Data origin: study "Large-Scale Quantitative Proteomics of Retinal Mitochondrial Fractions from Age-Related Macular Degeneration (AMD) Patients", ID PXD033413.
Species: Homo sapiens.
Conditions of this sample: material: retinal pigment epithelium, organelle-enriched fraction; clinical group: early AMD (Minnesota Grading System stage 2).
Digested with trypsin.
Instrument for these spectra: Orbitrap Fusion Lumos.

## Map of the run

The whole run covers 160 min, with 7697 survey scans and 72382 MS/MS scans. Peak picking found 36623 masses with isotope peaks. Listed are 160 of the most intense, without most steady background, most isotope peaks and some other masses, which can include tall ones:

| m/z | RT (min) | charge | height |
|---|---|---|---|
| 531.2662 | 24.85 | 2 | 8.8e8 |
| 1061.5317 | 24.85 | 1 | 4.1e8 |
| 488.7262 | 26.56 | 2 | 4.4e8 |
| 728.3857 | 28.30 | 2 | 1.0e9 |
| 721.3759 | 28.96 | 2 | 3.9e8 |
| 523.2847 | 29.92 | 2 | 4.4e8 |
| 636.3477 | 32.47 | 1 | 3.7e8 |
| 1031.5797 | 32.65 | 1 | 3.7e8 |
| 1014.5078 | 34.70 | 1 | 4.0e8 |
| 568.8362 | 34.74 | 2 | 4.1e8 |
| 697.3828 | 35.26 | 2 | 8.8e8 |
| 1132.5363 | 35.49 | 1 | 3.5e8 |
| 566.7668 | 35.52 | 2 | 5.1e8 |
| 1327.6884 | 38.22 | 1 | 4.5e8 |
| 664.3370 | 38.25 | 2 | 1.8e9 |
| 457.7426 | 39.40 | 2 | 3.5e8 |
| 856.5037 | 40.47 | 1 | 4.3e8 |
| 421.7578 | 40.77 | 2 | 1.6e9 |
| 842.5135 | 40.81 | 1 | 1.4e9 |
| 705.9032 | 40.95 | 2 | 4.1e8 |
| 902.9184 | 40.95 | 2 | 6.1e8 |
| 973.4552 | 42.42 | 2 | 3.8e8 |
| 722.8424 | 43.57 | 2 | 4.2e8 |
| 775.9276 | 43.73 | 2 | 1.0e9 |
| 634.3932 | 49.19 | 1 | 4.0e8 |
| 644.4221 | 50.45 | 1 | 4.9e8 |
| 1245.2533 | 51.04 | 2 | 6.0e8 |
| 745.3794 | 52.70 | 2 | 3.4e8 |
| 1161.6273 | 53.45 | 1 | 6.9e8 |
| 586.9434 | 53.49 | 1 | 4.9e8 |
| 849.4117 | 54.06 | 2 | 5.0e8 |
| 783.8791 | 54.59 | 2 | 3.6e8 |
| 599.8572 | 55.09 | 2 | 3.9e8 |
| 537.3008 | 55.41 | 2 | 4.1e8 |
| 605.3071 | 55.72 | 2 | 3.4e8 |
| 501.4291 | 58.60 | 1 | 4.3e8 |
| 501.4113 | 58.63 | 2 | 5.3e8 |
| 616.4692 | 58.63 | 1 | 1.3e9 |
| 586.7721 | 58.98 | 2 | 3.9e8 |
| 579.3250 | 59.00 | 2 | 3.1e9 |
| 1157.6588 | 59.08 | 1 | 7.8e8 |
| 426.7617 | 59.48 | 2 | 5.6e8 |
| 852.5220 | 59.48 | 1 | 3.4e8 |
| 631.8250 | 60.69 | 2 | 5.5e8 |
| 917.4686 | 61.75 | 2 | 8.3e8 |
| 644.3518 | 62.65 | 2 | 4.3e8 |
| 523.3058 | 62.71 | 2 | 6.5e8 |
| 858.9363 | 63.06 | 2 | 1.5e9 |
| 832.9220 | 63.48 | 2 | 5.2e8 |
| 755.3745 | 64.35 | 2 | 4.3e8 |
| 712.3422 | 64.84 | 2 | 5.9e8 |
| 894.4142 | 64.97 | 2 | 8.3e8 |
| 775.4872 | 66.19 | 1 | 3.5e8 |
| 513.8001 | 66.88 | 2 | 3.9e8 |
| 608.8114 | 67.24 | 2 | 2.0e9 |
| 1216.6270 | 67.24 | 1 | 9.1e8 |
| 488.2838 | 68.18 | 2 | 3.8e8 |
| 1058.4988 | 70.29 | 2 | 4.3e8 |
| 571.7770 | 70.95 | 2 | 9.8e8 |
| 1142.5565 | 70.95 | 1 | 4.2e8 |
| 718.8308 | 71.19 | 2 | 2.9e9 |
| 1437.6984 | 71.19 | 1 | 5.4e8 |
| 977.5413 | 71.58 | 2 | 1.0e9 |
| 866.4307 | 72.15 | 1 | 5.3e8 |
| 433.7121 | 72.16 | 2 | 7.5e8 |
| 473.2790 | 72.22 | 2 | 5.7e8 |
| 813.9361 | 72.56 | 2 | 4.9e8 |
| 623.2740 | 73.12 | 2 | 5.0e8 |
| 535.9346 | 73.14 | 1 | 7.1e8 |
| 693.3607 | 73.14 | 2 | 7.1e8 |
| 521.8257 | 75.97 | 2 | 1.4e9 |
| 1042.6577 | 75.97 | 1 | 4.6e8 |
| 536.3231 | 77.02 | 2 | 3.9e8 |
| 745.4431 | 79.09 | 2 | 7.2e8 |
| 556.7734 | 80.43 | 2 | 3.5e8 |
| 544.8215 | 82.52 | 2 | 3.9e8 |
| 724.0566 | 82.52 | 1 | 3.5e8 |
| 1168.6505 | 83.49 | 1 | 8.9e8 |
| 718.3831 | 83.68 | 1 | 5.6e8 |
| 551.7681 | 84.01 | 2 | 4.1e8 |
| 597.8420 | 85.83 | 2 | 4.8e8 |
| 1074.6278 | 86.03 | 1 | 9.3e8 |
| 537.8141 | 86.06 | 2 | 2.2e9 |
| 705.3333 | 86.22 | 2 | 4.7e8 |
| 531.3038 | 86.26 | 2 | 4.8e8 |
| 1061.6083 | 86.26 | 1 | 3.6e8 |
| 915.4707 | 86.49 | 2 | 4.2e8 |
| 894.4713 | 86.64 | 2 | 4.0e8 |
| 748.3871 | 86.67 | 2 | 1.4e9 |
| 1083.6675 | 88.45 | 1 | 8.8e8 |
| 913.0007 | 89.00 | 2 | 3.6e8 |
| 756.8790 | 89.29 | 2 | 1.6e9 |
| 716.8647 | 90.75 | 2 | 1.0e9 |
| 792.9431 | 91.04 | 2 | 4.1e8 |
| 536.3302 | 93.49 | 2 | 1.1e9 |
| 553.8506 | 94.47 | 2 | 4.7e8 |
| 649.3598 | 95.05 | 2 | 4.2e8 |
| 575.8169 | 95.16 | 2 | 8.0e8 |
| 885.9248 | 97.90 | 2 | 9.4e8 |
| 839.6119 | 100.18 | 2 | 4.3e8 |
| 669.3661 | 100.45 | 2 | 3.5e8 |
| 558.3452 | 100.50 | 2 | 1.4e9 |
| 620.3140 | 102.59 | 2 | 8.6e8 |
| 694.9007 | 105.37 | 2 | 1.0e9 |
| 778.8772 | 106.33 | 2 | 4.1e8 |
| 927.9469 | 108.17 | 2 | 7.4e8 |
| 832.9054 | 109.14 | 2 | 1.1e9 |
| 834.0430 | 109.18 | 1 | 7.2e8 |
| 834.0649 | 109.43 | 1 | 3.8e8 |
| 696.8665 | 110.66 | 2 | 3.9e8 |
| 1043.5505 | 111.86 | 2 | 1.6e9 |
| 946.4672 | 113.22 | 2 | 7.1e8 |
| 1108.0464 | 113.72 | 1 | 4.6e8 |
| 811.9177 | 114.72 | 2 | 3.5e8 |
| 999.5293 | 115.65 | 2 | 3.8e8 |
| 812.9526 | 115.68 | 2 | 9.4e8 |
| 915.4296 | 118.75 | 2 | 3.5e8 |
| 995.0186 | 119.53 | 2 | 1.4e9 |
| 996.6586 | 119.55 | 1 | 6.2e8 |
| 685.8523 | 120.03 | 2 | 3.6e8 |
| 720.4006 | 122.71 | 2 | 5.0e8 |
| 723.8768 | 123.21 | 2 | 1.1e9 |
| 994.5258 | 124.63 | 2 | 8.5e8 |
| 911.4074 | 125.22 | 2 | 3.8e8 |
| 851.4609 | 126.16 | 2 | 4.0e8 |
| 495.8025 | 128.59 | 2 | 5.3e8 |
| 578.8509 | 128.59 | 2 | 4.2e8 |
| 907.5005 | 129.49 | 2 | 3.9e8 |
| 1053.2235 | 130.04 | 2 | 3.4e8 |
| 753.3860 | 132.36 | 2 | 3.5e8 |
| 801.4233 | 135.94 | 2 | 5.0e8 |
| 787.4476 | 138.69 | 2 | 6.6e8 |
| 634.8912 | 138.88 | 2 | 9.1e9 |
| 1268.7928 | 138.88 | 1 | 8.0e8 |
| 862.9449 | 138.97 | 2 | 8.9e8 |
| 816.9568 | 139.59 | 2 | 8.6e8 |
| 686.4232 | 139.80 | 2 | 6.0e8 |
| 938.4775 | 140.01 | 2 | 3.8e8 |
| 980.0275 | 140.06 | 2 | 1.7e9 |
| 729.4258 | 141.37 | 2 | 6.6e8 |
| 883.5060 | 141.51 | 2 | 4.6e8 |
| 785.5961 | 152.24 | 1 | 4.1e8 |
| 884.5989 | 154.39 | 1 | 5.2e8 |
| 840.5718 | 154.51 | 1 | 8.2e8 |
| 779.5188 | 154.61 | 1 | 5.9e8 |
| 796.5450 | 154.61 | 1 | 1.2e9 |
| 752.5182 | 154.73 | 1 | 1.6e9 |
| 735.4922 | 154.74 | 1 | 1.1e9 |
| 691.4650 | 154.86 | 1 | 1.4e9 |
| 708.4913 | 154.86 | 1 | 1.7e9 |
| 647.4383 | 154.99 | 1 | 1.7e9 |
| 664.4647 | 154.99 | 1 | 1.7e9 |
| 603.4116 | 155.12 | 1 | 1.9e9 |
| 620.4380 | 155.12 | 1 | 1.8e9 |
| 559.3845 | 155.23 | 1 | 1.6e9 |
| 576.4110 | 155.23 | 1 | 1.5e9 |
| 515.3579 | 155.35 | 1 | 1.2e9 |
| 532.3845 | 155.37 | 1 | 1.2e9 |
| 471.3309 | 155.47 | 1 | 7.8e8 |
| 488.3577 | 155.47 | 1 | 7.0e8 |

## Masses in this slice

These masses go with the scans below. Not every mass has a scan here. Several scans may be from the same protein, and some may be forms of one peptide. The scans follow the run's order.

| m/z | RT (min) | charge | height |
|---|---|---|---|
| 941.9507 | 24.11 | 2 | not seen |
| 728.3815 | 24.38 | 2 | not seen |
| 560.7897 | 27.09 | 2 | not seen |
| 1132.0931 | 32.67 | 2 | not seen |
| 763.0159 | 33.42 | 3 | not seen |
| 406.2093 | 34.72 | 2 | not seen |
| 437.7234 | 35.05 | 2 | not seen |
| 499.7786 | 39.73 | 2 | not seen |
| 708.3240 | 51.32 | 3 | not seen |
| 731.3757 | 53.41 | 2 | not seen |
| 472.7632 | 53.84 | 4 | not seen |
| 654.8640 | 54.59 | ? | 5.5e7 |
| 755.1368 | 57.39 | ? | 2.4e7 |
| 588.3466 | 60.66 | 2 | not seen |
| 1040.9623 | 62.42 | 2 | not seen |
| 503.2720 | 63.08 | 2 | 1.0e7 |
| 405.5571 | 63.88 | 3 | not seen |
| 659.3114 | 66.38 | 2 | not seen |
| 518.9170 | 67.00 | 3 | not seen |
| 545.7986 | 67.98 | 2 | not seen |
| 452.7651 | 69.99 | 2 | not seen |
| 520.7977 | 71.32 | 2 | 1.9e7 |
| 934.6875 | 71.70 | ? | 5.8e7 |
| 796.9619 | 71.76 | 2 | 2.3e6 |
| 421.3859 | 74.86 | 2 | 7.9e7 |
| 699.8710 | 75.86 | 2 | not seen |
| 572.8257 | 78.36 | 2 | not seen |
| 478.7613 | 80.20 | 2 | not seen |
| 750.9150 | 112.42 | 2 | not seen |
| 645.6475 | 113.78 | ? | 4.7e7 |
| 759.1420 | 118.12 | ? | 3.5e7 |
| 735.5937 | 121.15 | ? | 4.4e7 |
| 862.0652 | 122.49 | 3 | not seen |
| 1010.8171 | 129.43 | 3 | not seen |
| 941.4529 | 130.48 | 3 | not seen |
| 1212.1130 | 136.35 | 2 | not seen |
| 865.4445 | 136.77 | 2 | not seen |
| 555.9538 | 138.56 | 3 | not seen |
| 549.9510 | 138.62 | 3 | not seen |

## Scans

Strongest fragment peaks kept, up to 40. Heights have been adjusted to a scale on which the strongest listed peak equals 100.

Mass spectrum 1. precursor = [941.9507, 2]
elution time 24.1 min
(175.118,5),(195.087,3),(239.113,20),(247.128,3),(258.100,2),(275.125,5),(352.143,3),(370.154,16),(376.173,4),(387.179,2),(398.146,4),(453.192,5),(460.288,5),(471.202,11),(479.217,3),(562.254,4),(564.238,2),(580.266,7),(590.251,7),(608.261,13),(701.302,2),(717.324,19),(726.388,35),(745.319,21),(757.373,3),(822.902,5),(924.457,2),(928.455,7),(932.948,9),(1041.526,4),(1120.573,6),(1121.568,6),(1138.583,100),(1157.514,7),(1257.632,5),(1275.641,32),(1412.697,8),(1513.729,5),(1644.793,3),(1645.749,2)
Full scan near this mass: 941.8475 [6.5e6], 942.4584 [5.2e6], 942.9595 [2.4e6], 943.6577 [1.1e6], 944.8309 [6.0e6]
Likeliest peptide: THMTHHPISDHEATLR (prob. 0.99)
Annotation: 175.118 is y1, 239.113 is b2, 247.128 is internal-HH-CO, 275.125 is internal-HH, 352.143 is b3-H2O, 370.154 is b3, 376.173 is internal-THH, 453.192 is b4-H2O, 460.288 is y4, 471.202 is b4, 580.266 is a5, 590.251 is b5-H2O, 608.261 is b5, 717.324 is a6, 726.388 is y6, 745.319 is b6, 757.373 is y13²⁺, 822.902 is y14²⁺, 928.455 is y8, 932.948 is precursor-H2O²⁺, 1041.526 is y9, 1120.573 is y10-H2O, 1121.568 is y10-NH3, 1138.583 is y10, 1157.514 is b10, 1257.632 is y11-H2O, 1275.641 is y11, 1412.697 is y12, 1513.729 is y13, 1644.793 is y14

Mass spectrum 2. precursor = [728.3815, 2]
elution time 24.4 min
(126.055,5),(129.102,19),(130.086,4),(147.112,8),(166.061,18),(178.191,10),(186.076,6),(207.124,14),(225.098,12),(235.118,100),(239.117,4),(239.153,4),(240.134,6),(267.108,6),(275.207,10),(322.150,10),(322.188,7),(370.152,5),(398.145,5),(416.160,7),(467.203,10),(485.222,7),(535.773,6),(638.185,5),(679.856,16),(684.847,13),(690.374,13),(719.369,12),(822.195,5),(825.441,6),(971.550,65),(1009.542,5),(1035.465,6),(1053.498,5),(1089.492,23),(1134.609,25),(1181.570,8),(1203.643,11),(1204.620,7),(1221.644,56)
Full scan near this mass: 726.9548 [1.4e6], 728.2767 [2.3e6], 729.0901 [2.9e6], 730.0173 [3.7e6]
Likeliest peptide: PHSYPALSAEQKK (prob. 0.99)
Annotation: 129.102 is y1-H2O, 130.086 is y1-NH3, 147.112 is y1, 207.124 is a2, 225.098 is internal-HS, 235.118 is b2, 275.207 is y2, 322.150 is b3, 467.203 is b4-H2O, 679.856 is y12²⁺, 690.374 is y6, 971.550 is y9, 1053.498 is b10, 1134.609 is y10, 1203.643 is y11-H2O, 1204.620 is y11-NH3, 1221.644 is y11

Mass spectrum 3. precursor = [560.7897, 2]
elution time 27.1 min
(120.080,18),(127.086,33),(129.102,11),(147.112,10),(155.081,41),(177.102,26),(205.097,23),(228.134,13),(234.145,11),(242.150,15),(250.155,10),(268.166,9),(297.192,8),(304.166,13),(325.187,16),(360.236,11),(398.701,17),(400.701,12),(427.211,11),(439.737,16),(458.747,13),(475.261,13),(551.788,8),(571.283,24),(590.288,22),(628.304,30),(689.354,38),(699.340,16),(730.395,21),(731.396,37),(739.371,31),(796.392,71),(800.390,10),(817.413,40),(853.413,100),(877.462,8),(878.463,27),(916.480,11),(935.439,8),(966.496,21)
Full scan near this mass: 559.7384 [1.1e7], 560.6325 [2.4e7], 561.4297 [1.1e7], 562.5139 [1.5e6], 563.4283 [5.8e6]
Likeliest peptide: GFVQVDDGRK (prob. 0.99)
Annotation: 120.080 is imm(F), 129.102 is y1-H2O, 147.112 is y1, 177.102 is a2, 205.097 is b2, 304.166 is b3, 360.236 is y3, 400.701 is y7-NH3²⁺, 458.747 is y8²⁺, 475.261 is y4, 551.788 is precursor-H2O²⁺, 590.288 is y5, 628.304 is b6-H2O, 689.354 is y6, 800.390 is y7-NH3, 817.413 is y7, 916.480 is y8

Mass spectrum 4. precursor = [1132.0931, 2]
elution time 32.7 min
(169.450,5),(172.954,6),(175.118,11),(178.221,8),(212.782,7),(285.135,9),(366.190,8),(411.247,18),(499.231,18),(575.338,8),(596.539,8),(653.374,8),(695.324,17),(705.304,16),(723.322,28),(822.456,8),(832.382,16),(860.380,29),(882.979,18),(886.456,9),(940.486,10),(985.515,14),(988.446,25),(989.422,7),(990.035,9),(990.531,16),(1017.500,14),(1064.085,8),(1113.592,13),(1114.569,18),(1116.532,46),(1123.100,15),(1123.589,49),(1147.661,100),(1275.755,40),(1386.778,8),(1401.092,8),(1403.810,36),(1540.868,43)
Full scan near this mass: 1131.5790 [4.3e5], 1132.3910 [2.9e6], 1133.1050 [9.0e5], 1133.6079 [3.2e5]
Likeliest peptide: HFVDSHHQKPVNAIIEHVR (prob. 0.99)
Annotation: 175.118 is y1, 285.135 is b2, 366.190 is b3-H2O, 411.247 is y3, 499.231 is b4, 653.374 is y5, 695.324 is a6, 705.304 is b6-H2O, 723.322 is b6, 832.382 is a7, 860.380 is b7, 882.979 is y15²⁺, 988.446 is b8, 990.035 is y17²⁺, 990.531 is y17²⁺ iso1, 1116.532 is b9, 1123.100 is precursor-H2O²⁺, 1123.589 is precursor-NH3²⁺, 1147.661 is y10, 1275.755 is y11, 1386.778 is y12-NH3, 1403.810 is y12, 1540.868 is y13

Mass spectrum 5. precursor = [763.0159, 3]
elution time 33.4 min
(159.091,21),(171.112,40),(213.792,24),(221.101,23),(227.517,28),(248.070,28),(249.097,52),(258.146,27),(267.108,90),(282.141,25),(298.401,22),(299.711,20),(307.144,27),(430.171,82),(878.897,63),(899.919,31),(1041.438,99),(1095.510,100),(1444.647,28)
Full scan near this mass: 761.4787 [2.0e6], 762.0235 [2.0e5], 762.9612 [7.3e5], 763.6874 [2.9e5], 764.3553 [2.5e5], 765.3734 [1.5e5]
Likeliest peptide: AVSC[+57.0215]LNQASTTLHVNC[+57.0215]SHC[+57.0215]K (prob. 0.90)
Annotation: 171.112 is b2, 258.146 is b3, 307.144 is y2, 1041.438 is y8

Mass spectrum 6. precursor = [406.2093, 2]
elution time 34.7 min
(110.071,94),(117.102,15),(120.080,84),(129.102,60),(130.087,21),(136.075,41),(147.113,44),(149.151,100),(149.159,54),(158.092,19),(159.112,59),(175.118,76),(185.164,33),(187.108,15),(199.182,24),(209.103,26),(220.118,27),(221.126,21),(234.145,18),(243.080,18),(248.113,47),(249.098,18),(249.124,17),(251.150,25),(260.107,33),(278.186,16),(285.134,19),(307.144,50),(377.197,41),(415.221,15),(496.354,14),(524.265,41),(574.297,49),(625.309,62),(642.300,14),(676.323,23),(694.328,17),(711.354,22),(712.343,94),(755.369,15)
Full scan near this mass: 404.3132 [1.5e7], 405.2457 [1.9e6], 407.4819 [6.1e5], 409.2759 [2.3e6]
Likeliest peptide: VSTFAMR (prob. 0.99)
Annotation: 120.080 is imm(F), 158.092 is y1-NH3, 159.112 is a2, 175.118 is y1, 187.108 is b2, 377.197 is y3, 524.265 is y4, 625.309 is y5, 694.328 is y6-H2O, 712.343 is y6

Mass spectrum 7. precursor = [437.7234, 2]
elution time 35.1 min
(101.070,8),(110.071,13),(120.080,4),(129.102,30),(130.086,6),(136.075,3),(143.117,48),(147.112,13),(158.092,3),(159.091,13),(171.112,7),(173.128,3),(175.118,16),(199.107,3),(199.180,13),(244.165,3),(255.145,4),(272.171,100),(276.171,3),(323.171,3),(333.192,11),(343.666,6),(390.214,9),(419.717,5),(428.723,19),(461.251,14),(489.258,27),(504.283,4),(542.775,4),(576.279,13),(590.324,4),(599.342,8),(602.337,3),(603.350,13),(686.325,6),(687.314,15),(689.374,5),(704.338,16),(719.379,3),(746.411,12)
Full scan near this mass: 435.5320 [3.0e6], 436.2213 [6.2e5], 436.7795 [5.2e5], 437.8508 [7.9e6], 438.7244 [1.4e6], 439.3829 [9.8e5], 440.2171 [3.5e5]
Likeliest peptide: GLQDAGWK (prob. 0.99)
Annotation: 101.070 is imm(Q), 129.102 is y1-H2O, 130.086 is y1-NH3, 143.117 is a2, 147.112 is y1, 159.091 is imm(W), 171.112 is b2, 333.192 is y2, 343.666 is y6-H2O²⁺, 390.214 is y3, 428.723 is precursor-H2O²⁺, 461.251 is y4, 576.279 is y5, 686.325 is y6-H2O, 687.314 is y6-NH3, 704.338 is y6

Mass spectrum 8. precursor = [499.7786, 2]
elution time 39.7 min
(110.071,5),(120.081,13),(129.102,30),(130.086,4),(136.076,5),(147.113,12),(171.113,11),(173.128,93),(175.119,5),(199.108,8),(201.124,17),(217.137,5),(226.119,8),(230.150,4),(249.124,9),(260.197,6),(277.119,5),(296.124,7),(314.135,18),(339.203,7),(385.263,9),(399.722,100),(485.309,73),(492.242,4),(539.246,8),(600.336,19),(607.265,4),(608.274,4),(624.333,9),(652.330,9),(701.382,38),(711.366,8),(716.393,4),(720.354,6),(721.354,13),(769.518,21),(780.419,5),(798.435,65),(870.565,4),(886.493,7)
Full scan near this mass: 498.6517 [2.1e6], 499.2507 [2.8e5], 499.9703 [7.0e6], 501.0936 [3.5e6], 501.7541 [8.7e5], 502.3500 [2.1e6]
Likeliest peptide: SLPTDPQLK (prob. 0.99)
Annotation: 129.102 is y1-H2O, 130.086 is y1-NH3, 147.113 is y1, 171.113 is internal-PT-CO, 173.128 is a2, 199.108 is internal-PT, 201.124 is b2, 226.119 is internal-PQ, 260.197 is y2, 296.124 is internal-PTD-H2O, 314.135 is internal-PTD, 339.203 is internal-PQL, 399.722 is y7²⁺, 485.309 is y4, 539.246 is internal-PTDPQ, 600.336 is y5, 652.330 is internal-PTDPQL, 701.382 is y6, 721.354 is b7-H2O, 780.419 is y7-H2O, 798.435 is y7

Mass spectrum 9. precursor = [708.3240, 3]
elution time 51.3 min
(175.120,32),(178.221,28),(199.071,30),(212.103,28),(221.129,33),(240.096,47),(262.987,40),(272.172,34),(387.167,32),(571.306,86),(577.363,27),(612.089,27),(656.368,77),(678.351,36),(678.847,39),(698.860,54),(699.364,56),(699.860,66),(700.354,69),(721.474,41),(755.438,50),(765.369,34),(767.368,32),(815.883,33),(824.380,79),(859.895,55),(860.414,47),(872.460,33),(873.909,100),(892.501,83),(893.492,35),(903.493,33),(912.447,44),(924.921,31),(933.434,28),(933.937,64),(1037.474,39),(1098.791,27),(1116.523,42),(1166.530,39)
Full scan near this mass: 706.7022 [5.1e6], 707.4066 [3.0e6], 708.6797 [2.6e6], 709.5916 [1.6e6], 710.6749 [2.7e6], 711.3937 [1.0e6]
Likeliest peptide: EQFADMQDEHHVAEAIPR (prob. 0.90)
Annotation: 175.120 is y1, 240.096 is b2-H2O, 272.172 is y2, 387.167 is b3-H2O, 656.368 is y6, 755.438 is y7, 824.380 is y14²⁺, 859.895 is y15²⁺, 892.501 is y8, 924.921 is y16-NH3²⁺, 933.434 is y16²⁺

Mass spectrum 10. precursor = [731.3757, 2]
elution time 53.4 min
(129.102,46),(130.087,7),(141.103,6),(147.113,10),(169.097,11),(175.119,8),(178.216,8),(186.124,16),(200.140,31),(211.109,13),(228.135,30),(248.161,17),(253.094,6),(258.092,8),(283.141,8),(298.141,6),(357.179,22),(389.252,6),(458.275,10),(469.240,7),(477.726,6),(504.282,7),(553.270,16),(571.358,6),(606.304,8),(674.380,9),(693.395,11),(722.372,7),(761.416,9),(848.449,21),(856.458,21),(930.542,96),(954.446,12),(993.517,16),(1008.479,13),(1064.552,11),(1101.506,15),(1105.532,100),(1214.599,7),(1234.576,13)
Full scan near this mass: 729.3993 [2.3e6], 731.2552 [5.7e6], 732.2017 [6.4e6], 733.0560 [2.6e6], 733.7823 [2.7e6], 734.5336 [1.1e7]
Likeliest peptide: PATQAHYGGAFLTK (prob. 0.99)
Annotation: 129.102 is y1-H2O, 130.087 is y1-NH3, 141.103 is a2, 147.113 is y1, 169.097 is b2, 248.161 is y2, 469.240 is b5, 477.726 is b10²⁺, 606.304 is b6, 693.395 is y7, 722.372 is precursor-H2O²⁺, 856.458 is y8, 954.446 is b10, 993.517 is y9, 1064.552 is y10, 1101.506 is b11, 1214.599 is b12

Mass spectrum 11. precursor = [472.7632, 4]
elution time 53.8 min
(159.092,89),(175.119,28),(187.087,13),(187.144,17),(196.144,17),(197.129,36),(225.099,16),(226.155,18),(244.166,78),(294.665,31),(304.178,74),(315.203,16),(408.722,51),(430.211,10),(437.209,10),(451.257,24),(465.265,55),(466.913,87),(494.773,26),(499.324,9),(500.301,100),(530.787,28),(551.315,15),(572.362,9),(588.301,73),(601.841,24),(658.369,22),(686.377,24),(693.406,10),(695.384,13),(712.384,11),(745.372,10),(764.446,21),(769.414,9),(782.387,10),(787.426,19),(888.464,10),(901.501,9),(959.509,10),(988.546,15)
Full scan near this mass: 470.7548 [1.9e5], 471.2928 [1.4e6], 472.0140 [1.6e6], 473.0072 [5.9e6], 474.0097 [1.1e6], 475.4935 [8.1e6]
Likeliest peptide: RFPVWTISHAGHALAPK (prob. 0.99)
Annotation: 159.092 is imm(W), 197.129 is internal-PV, 225.099 is internal-SH, 226.155 is y2-H2O, 244.166 is y2, 304.178 is b2, 315.203 is y3, 451.257 is y9²⁺, 494.773 is y10²⁺, 499.324 is y5, 500.301 is b4, 551.315 is y11²⁺, 601.841 is y12²⁺, 686.377 is b5, 693.406 is y7, 764.446 is y8, 769.414 is b6-H2O, 787.426 is b6, 901.501 is y9, 988.546 is y10

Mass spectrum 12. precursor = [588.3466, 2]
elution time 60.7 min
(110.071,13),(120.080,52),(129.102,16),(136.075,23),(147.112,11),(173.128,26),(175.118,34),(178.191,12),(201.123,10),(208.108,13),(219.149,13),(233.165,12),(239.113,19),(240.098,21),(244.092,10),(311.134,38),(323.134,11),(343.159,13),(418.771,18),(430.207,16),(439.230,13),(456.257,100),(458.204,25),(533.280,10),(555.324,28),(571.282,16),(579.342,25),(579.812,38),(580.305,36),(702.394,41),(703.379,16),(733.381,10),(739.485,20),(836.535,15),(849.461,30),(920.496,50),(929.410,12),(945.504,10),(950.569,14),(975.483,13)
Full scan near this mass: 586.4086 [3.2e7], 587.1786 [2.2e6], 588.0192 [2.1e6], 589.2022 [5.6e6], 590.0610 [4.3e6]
Likeliest peptide: QPNPPLILQR (prob. 0.90)
Annotation: 175.118 is y1, 208.108 is b2-H2O, 323.134 is b3-NH3, 418.771 is y7²⁺, 579.342 is precursor-H2O²⁺, 739.485 is y6, 836.535 is y7, 950.569 is y8
Apparently also in the isolation window: QQAFFVPPSR (2+), giving 456.257 is y4, 555.324 is y5, 702.394 is y6, 849.461 is y7, 920.496 is y8

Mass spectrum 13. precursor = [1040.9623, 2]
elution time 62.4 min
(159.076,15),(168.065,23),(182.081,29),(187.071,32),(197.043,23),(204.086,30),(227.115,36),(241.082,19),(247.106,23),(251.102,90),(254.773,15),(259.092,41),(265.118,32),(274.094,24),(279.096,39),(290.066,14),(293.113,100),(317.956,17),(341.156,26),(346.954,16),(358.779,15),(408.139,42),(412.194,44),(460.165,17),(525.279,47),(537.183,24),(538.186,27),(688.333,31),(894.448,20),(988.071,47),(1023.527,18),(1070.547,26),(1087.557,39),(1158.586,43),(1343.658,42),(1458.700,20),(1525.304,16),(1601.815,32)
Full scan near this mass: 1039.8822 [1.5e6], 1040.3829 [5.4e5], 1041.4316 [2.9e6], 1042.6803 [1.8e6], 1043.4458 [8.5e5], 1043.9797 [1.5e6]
Likeliest peptide: YEGSGEDGGAAAQSLYIANHA (prob. 0.99)
Annotation: 159.076 is internal-EG-CO, 187.071 is internal-EG, 227.115 is y2, 265.118 is a2, 293.113 is b2, 341.156 is y3, 412.194 is y4, 525.279 is y5, 688.333 is y6, 1087.557 is y10, 1158.586 is y11, 1343.658 is y14, 1458.700 is y15

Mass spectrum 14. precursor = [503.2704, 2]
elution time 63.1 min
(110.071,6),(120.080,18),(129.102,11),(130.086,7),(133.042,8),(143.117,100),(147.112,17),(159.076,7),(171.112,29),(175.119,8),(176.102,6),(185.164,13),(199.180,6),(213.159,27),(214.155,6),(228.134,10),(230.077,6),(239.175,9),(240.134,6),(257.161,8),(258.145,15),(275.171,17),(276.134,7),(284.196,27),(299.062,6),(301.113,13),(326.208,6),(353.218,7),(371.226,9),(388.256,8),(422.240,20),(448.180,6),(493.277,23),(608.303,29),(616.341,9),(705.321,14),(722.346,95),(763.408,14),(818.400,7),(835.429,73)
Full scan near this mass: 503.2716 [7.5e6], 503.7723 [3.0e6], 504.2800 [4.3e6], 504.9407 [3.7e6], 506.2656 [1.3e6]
Likeliest peptide: GLLNDAFQK (prob. 0.99)
Annotation: 120.080 is imm(F), 129.102 is y1-H2O, 130.086 is y1-NH3, 143.117 is a2, 147.112 is y1, 171.112 is b2, 228.134 is internal-LN, 230.077 is internal-ND, 257.161 is y2-H2O, 258.145 is y2-NH3, 275.171 is y2, 276.134 is internal-FQ, 284.196 is b3, 301.113 is internal-NDA, 422.240 is y3, 448.180 is internal-NDAF, 493.277 is y4, 608.303 is y5, 705.321 is y6-NH3, 722.346 is y6, 818.400 is y7-NH3, 835.429 is y7

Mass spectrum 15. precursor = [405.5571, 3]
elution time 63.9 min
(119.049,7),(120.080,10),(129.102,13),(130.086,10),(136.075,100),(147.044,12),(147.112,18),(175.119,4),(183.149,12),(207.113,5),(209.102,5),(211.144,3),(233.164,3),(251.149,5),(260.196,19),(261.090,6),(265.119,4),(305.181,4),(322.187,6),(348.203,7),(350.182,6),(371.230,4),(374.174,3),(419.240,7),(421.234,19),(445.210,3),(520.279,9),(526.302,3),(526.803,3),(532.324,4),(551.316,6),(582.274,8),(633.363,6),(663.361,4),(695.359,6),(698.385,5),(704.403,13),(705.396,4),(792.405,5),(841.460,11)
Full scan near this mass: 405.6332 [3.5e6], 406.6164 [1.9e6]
Likeliest peptide: YPLHAIMEIK (prob. 0.99)
Annotation: 129.102 is y1-H2O, 130.086 is y1-NH3, 136.075 is imm(Y), 147.112 is y1, 183.149 is internal-PL-CO, 209.102 is internal-HA, 211.144 is internal-PL, 251.149 is internal-LH, 260.196 is y2, 261.090 is internal-ME, 322.187 is internal-LHA, 348.203 is internal-PLH, 371.230 is y3-H2O, 374.174 is internal-IME, 419.240 is internal-PLHA, 421.234 is y7²⁺, 445.210 is internal-AIME, 520.279 is y4, 526.302 is y9²⁺, 526.803 is y9²⁺ iso1, 532.324 is internal-PLHAI, 633.363 is y5, 663.361 is internal-PLHAIM, 704.403 is y6, 841.460 is y7

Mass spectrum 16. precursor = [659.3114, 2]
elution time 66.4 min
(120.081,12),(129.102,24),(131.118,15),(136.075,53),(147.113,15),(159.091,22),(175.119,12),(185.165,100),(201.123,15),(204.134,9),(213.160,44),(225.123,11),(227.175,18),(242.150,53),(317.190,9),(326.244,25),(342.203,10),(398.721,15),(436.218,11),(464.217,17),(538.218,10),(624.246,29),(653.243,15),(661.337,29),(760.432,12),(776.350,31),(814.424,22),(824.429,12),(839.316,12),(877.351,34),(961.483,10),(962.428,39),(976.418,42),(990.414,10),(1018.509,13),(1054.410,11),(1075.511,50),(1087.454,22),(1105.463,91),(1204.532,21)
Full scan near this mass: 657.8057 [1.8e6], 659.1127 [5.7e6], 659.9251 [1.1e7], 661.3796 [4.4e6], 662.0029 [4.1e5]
Likeliest peptide: IVEVN[-17.0265]GVC[+57.0215]MEGK (prob. 0.70)
Annotation: 129.102 is y1-H2O, 147.113 is y1, 185.165 is a2, 204.134 is y2, 213.160 is b2, 342.203 is b3, 464.217 is y4, 624.246 is y5, 877.351 is y8, 976.418 is y9, 1087.454 is y10-H2O, 1105.463 is y10, 1204.532 is y11

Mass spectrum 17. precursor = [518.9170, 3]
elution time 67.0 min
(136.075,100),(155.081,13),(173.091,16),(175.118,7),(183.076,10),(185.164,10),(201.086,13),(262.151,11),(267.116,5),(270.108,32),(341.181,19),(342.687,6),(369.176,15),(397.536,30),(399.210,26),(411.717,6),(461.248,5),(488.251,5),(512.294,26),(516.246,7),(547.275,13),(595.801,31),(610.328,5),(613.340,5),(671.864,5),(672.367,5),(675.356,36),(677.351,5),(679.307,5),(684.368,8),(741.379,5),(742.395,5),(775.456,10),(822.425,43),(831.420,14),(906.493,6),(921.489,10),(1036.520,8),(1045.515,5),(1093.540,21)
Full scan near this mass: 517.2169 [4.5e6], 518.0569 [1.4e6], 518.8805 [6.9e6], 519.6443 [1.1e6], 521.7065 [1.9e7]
Likeliest peptide: SNYNLTVEVTDGSR (prob. 0.60)
Annotation: 136.075 is imm(Y), 175.118 is y1, 262.151 is y2, 397.536 is y11³⁺, 595.801 is y11²⁺

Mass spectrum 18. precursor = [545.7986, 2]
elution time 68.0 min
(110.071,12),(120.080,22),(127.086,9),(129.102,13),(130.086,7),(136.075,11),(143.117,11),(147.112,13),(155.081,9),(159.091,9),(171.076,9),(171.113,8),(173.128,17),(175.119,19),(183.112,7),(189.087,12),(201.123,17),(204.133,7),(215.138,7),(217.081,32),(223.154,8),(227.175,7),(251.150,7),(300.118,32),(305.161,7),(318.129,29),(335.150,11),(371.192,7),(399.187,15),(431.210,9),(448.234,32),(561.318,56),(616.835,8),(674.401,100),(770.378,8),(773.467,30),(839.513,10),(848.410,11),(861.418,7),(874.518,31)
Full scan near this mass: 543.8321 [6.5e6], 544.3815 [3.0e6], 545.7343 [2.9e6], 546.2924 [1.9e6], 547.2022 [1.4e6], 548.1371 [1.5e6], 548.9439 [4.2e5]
Likeliest peptide: TDTVLILC[+57.0215]R (prob. 0.99)
Annotation: 173.128 is internal-TV-CO, 175.119 is y1, 183.112 is internal-TV-H2O, 189.087 is a2, 201.123 is internal-TV, 217.081 is b2, 227.175 is internal-LI, 300.118 is b3-H2O, 318.129 is b3, 335.150 is y2, 399.187 is b4-H2O, 431.210 is y3-NH3, 448.234 is y3, 561.318 is y4, 674.401 is y5, 773.467 is y6, 874.518 is y7

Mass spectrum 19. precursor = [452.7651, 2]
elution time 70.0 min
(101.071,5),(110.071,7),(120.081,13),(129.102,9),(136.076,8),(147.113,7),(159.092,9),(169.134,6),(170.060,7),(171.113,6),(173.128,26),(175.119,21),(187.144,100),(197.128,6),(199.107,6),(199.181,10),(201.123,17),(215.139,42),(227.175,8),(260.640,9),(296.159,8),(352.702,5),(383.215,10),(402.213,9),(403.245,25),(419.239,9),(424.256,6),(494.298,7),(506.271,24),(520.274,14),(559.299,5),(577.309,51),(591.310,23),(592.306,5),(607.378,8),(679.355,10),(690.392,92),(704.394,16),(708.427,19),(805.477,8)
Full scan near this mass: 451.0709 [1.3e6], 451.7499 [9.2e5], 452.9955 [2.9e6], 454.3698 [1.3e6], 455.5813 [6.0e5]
Likeliest peptide: TLLASPFR (prob. 0.99)
Annotation: 120.081 is imm(F), 175.119 is y1, 187.144 is a2, 197.128 is b2-H2O, 199.181 is internal-LL-CO, 215.139 is b2, 227.175 is internal-LL, 402.213 is y3-NH3, 419.239 is y3, 506.271 is y4, 559.299 is y5-H2O, 577.309 is y5, 690.392 is y6
Apparently also in the isolation window: VPTIFLSK (2+), giving 147.113 is y1, 494.298 is y4, 607.378 is y5, 708.427 is y6, 805.477 is y7

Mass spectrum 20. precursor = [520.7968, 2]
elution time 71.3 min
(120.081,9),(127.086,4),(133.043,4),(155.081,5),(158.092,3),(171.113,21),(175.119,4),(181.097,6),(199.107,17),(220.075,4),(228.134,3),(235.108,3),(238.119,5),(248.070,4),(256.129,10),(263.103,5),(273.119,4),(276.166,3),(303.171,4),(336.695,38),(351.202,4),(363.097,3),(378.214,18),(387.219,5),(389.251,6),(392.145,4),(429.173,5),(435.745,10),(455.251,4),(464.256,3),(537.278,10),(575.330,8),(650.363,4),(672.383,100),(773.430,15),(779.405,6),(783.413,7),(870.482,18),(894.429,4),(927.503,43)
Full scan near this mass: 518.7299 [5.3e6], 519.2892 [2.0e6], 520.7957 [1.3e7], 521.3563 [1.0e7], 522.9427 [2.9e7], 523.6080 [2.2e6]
Likeliest peptide: IGPTPWLTR (prob. 0.99)
Annotation: 127.086 is internal-GP-CO, 155.081 is internal-GP, 158.092 is y1-NH3, 171.113 is b2, 175.119 is y1, 181.097 is internal-PT-H2O, 199.107 is internal-PT, 238.119 is internal-GPT-H2O, 256.129 is internal-GPT, 276.166 is y2, 336.695 is y5²⁺, 351.202 is b4-H2O, 378.214 is y6-H2O²⁺, 387.219 is y6²⁺, 389.251 is y3, 435.745 is y7²⁺, 455.251 is y8-H2O²⁺, 464.256 is y8²⁺, 575.330 is y4, 672.383 is y5, 773.430 is y6, 870.482 is y7, 927.503 is y8

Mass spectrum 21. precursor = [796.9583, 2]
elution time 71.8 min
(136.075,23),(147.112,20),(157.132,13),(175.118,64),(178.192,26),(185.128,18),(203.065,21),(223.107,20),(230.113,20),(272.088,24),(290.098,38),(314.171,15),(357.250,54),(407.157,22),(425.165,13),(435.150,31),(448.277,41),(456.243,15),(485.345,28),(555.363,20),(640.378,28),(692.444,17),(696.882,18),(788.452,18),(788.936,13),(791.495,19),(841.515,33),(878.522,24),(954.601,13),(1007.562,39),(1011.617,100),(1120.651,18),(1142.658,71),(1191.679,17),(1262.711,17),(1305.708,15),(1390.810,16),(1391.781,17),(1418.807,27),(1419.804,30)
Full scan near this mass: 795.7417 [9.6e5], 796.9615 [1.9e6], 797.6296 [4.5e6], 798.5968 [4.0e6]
Likeliest peptide: LAEAALESPRPALVR (prob. 0.90)
Annotation: 157.132 is a2, 175.118 is y1, 185.128 is b2, 314.171 is b3, 448.277 is y8²⁺, 456.243 is b5, 555.363 is y5, 640.378 is y12²⁺, 788.452 is precursor-NH3²⁺, 791.495 is y7-NH3, 878.522 is y8-NH3, 1007.562 is y9-NH3, 1120.651 is y10-NH3, 1191.679 is y11-NH3, 1262.711 is y12-NH3, 1390.810 is a14, 1391.781 is y13-NH3, 1418.807 is b14, 1419.804 is b14 iso1

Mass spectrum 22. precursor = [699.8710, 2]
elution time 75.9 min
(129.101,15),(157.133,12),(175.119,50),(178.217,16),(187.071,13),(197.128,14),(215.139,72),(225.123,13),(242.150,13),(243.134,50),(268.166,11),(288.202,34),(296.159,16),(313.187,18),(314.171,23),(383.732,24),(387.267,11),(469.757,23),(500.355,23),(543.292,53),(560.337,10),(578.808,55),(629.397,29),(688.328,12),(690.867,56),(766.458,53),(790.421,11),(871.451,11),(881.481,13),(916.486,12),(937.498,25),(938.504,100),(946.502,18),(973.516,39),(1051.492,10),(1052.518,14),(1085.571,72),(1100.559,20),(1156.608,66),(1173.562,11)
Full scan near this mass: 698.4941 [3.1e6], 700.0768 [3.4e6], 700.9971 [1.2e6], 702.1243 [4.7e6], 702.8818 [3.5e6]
Likeliest peptide: ELAFGDHELVIR (prob. 0.99)
Annotation: 175.119 is y1, 215.139 is a2, 225.123 is b2-H2O, 243.134 is b2, 288.202 is y2, 296.159 is b3-H2O, 314.171 is b3, 383.732 is y6²⁺, 387.267 is y3, 469.757 is y8²⁺, 500.355 is y4, 543.292 is y9²⁺, 578.808 is y10²⁺, 629.397 is y5, 690.867 is precursor-H2O²⁺, 766.458 is y6, 881.481 is y7, 938.504 is y8, 1085.571 is y9, 1156.608 is y10
Apparently also in the isolation window: IAGAIGPC[+57.0215]VSLNVK (2+), giving 242.150 is b3, 313.187 is b4, 560.337 is y5, 916.486 is y8, 973.516 is y9

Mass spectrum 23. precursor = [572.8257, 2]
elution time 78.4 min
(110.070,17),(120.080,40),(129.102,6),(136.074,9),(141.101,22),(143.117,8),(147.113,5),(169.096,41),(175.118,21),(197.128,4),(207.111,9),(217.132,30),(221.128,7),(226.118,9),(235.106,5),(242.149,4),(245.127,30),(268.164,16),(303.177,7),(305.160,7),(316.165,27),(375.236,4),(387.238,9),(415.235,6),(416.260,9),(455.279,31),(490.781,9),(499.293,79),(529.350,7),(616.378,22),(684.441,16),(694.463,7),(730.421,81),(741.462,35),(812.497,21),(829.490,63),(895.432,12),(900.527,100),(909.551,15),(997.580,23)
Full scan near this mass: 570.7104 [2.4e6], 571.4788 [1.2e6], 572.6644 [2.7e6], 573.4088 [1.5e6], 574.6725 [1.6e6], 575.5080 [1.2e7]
Likeliest peptide: FPAVNSLIQR (prob. 0.99)
Annotation: 120.080 is imm(F), 141.101 is internal-PA-CO, 169.096 is internal-PA, 175.118 is y1, 217.132 is a2, 242.149 is internal-IQ, 245.127 is b2, 268.164 is internal-PAV, 303.177 is y2, 316.165 is b3, 387.238 is a4, 415.235 is b4, 416.260 is y3, 490.781 is y9-NH3²⁺, 499.293 is y9²⁺, 529.350 is y4, 616.378 is y5, 730.421 is y6, 829.490 is y7, 900.527 is y8, 997.580 is y9

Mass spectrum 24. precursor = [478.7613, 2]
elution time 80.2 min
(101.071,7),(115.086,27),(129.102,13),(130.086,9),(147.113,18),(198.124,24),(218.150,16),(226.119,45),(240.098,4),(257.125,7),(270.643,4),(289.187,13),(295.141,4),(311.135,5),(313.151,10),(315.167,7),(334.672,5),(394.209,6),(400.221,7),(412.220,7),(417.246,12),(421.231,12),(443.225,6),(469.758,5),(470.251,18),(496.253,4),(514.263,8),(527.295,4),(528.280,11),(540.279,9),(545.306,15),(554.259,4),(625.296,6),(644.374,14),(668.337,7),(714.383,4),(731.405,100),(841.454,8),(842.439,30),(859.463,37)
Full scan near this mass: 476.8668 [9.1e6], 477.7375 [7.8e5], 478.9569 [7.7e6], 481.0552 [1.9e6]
Likeliest peptide: PQSVQQAAK (prob. 0.99)
Annotation: 101.071 is imm(Q), 129.102 is y1-H2O, 130.086 is y1-NH3, 147.113 is y1, 198.124 is a2, 218.150 is y2, 226.119 is b2, 257.125 is internal-QQ, 289.187 is y3, 295.141 is b3-H2O, 313.151 is b3, 315.167 is internal-QSV, 394.209 is b4-H2O, 400.221 is y4-NH3, 412.220 is b4, 417.246 is y4, 421.231 is y8-H2O²⁺, 443.225 is internal-QSVQ, 469.758 is precursor-H2O²⁺, 470.251 is precursor-NH3²⁺, 528.280 is y5-NH3, 540.279 is b5, 545.306 is y5, 644.374 is y6, 668.337 is b6, 714.383 is y7-NH3, 731.405 is y7, 841.454 is y8-H2O, 842.439 is y8-NH3, 859.463 is y8

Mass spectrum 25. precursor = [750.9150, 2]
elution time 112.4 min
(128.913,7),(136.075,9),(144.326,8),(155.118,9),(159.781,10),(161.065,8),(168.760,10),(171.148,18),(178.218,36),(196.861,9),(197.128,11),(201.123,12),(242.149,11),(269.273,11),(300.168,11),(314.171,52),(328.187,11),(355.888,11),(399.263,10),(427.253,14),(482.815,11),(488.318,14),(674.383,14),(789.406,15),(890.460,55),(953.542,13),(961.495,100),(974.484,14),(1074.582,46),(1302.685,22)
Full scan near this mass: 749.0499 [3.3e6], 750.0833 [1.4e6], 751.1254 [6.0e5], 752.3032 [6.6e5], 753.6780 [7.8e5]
Likeliest peptide: VVDLLATDADIISR (prob. 0.99)
Annotation: 171.148 is a2, 201.123 is internal-IS, 314.171 is b3, 328.187 is internal-VDL, 399.263 is a4, 427.253 is b4, 488.318 is y4, 674.383 is y6, 789.406 is y7, 890.460 is y8, 961.495 is y9, 1074.582 is y10, 1302.685 is y12

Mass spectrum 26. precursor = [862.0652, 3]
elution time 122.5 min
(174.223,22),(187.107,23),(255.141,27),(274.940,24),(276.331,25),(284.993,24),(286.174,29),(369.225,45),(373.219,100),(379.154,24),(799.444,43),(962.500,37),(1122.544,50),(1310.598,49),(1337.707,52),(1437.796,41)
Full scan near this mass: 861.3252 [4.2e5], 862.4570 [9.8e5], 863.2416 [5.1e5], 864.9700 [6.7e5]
Likeliest peptide: GTEVDIASGMAIEGMC[+57.0215]YAQNIPTR (prob. 0.60)
Annotation: 373.219 is y3, 799.444 is y7, 962.500 is y8, 1122.544 is y9, 1310.598 is y11

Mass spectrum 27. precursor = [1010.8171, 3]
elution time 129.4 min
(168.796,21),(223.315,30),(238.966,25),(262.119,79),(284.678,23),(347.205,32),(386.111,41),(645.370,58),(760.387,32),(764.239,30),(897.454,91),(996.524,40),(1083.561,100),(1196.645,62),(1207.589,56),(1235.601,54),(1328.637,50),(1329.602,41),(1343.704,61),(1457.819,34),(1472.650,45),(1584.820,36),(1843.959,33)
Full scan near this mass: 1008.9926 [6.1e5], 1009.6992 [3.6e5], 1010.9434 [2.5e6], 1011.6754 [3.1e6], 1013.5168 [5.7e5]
Likeliest peptide: GGFLGEGPGDTAEEEQLFLSVHDAVQTAR (prob. 0.90)
Annotation: 262.119 is b3, 347.205 is y3, 645.370 is y6, 760.387 is y7, 897.454 is y8, 996.524 is y9, 1083.561 is y10, 1196.645 is y11, 1235.601 is y23²⁺, 1328.637 is y25²⁺, 1343.704 is y12

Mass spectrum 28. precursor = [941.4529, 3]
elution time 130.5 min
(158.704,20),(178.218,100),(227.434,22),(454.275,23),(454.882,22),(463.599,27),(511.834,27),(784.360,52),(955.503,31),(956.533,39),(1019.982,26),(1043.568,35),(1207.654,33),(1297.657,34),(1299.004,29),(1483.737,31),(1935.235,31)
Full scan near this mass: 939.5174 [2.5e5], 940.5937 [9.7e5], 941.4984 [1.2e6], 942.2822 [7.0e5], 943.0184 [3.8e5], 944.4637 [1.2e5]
Likeliest peptide: C[+57.0215]PLGENIPTLEDGEEGGVC[+57.0215]LWHLVK (prob. 0.60)
Annotation: 784.360 is b7, 955.503 is y7, 1019.982 is y18²⁺, 1297.657 is y11, 1483.737 is y13

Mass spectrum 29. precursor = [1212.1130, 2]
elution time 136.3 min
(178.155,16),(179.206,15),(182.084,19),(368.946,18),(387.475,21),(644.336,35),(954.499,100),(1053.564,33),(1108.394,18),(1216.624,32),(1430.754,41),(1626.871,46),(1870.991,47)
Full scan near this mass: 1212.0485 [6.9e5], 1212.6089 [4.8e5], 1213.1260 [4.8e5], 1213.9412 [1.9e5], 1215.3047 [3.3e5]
Likeliest peptide: SSSQYPFPVTLYVPNVPEGSVR (prob. 0.90)
Annotation: 644.336 is y6, 954.499 is y9, 1053.564 is y10, 1216.624 is y11, 1430.754 is y13, 1626.871 is y15, 1870.991 is y17

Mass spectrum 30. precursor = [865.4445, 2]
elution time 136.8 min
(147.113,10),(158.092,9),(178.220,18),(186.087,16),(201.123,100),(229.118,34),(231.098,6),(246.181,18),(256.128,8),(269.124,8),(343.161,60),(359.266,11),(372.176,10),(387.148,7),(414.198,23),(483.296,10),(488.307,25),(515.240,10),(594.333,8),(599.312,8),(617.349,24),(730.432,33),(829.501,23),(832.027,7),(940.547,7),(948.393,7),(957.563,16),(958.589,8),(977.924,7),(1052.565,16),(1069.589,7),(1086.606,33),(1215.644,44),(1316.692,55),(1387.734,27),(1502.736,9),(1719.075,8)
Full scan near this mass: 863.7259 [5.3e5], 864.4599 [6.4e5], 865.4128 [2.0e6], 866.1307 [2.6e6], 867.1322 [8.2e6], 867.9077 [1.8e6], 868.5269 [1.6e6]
Likeliest peptide: DINATEEQVLEEIVK (prob. 0.99)
Annotation: 147.113 is y1, 158.092 is internal-NA-CO, 186.087 is internal-NA, 201.123 is a2, 229.118 is b2, 231.098 is internal-TE, 246.181 is y2, 343.161 is b3, 359.266 is y3, 372.176 is internal-LEE, 387.148 is internal-EEQ, 414.198 is b4, 488.307 is y4, 515.240 is b5, 617.349 is y5, 730.432 is y6, 829.501 is y7, 957.563 is y8, 1086.606 is y9, 1215.644 is y10, 1316.692 is y11, 1387.734 is y12

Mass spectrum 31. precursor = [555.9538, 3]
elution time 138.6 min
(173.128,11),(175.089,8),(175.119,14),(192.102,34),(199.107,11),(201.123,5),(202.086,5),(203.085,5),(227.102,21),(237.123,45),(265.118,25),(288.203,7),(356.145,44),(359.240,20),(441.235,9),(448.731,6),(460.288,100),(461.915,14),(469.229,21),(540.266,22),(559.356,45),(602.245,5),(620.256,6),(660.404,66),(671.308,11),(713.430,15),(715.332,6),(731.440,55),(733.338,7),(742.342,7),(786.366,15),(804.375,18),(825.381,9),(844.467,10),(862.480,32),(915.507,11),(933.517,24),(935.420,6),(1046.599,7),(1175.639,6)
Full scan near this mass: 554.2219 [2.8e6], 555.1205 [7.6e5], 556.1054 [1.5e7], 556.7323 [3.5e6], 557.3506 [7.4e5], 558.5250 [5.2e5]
Likeliest peptide: YTPEEIAMATVTALR (prob. 0.99)
Annotation: 173.128 is internal-TV-CO, 175.089 is internal-AM-CO, 175.119 is y1, 199.107 is internal-TP, 201.123 is internal-TV, 203.085 is internal-AM, 227.102 is internal-PE, 237.123 is a2, 265.118 is b2, 288.203 is y2, 356.145 is internal-PEE, 359.240 is y3, 460.288 is y4, 469.229 is internal-PEEI, 540.266 is internal-PEEIA, 559.356 is y5, 602.245 is b5-H2O, 620.256 is b5, 660.404 is y6, 671.308 is internal-PEEIAM, 713.430 is y7-H2O, 715.332 is b6-H2O, 731.440 is y7, 733.338 is b6, 786.366 is b7-H2O, 804.375 is b7, 844.467 is y8-H2O, 862.480 is y8, 915.507 is y9-H2O, 933.517 is y9, 935.420 is b8, 1046.599 is y10, 1175.639 is y11

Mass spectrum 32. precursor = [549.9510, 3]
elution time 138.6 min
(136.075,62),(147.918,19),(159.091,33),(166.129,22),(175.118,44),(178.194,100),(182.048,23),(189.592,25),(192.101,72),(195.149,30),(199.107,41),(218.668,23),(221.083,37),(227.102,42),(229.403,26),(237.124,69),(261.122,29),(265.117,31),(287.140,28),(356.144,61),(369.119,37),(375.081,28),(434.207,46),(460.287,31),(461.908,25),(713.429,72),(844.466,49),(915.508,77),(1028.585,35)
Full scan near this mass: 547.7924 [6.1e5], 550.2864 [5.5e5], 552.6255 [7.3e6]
Compared with scan 31, this peptide measures about 18.01 Da lighter. Recurring here: scan 31's b2, y1 and y4. Shifted by that mass: scan 31's y7 to 713.429, y8 to 844.466, y9 to 915.508, y10 to 1028.585.
Likeliest peptide: YTPEEIAMAT[-18.0106]VTALR (prob. 0.85)
Annotation: 136.075 is imm(Y), 175.118 is y1, 237.124 is a2, 265.117 is b2, 356.144 is internal-PEE, 460.287 is y4, 713.429 is y7, 844.466 is y8, 915.508 is y9, 1028.585 is y10

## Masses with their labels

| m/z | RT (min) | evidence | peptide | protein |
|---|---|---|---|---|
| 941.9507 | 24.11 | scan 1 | THMTHHPISDHEATLR | HLA-A (or a close relative) |
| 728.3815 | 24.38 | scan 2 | PHSYPALSAEQKK | ALDOC |
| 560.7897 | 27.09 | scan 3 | GFVQVDDGRK | RARS1 |
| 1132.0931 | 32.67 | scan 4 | HFVDSHHQKPVNAIIEHVR | SND1 |
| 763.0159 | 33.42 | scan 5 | AVSC[+57.0215]LNQASTTLHVNC[+57.0215]SHC[+57.0215]K | WDR24 |
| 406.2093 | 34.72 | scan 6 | VSTFAMR | MBLAC2 |
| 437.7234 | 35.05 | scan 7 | GLQDAGWK | RUSF1 |
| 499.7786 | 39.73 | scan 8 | SLPTDPQLK | GRAMD4 |
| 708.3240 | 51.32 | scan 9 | EQFADMQDEHHVAEAIPR | TRPM1 |
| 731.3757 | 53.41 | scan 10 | PATQAHYGGAFLTK | RDH5 |
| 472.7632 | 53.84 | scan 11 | RFPVWTISHAGHALAPK | LDAH |
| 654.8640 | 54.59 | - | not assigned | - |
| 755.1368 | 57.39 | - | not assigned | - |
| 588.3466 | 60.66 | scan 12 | QPNPPLILQR | HUWE1 |
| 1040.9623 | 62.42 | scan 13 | YEGSGEDGGAAAQSLYIANHA | ALDOC |
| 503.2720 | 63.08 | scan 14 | GLLNDAFQK | EPHX2 |
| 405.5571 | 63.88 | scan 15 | YPLHAIMEIK | WFS1 |
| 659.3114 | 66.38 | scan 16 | IVEVN[-17.0265]GVC[+57.0215]MEGK (uncertain) | NHERF1, if the peptide is right |
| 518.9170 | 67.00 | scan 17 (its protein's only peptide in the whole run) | SNYNLTVEVTDGSR (uncertain) | FAT2, if the peptide is right (rests on one peptide) |
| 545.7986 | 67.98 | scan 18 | TDTVLILC[+57.0215]R | CACYBP |
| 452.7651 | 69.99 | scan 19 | TLLASPFR | PLXNB3 |
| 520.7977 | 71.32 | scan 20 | IGPTPWLTR | RDH5 |
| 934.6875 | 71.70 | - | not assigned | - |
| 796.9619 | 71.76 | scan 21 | LAEAALESPRPALVR | NHERF1 |
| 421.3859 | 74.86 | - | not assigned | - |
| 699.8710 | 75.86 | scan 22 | ELAFGDHELVIR | SLC9A6 |
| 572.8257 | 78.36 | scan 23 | FPAVNSLIQR | GOSR1 |
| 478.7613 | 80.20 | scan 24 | PQSVQQAAK | RDH5 |
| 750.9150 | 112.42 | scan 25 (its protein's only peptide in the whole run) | VVDLLATDADIISR | ADSS1 (rests on one peptide) |
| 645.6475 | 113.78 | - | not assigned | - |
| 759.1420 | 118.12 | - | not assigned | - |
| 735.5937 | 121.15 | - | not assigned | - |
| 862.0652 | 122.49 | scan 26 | GTEVDIASGMAIEGMC[+57.0215]YAQNIPTR (uncertain) | ECHDC2, if the peptide is right |
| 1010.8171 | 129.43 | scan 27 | GGFLGEGPGDTAEEEQLFLSVHDAVQTAR | SLC26A1 |
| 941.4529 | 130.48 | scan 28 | C[+57.0215]PLGENIPTLEDGEEGGVC[+57.0215]LWHLVK (uncertain) | PLXNB3, if the peptide is right |
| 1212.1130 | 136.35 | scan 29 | SSSQYPFPVTLYVPNVPEGSVR | RABGAP1L |
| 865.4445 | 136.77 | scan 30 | DINATEEQVLEEIVK | ACSS3 |
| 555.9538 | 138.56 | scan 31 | YTPEEIAMATVTALR | ALDOC |
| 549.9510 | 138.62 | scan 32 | YTPEEIAMAT[-18.0106]VTALR | ALDOC |

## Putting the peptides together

- Scans 2, 13, 31 and 32: 3 peptides of Fructose-bisphosphate aldolase C (ALDOC, P09972). These scans cover residues 2-14, 244-258 and 343-363 of its 364 residues.
- Scans 10, 20 and 24: 3 peptides of Retinol dehydrogenase 5 (RDH5, Q92781). These scans cover residues 86-94, 118-126 and 231-244 of its 318 residues.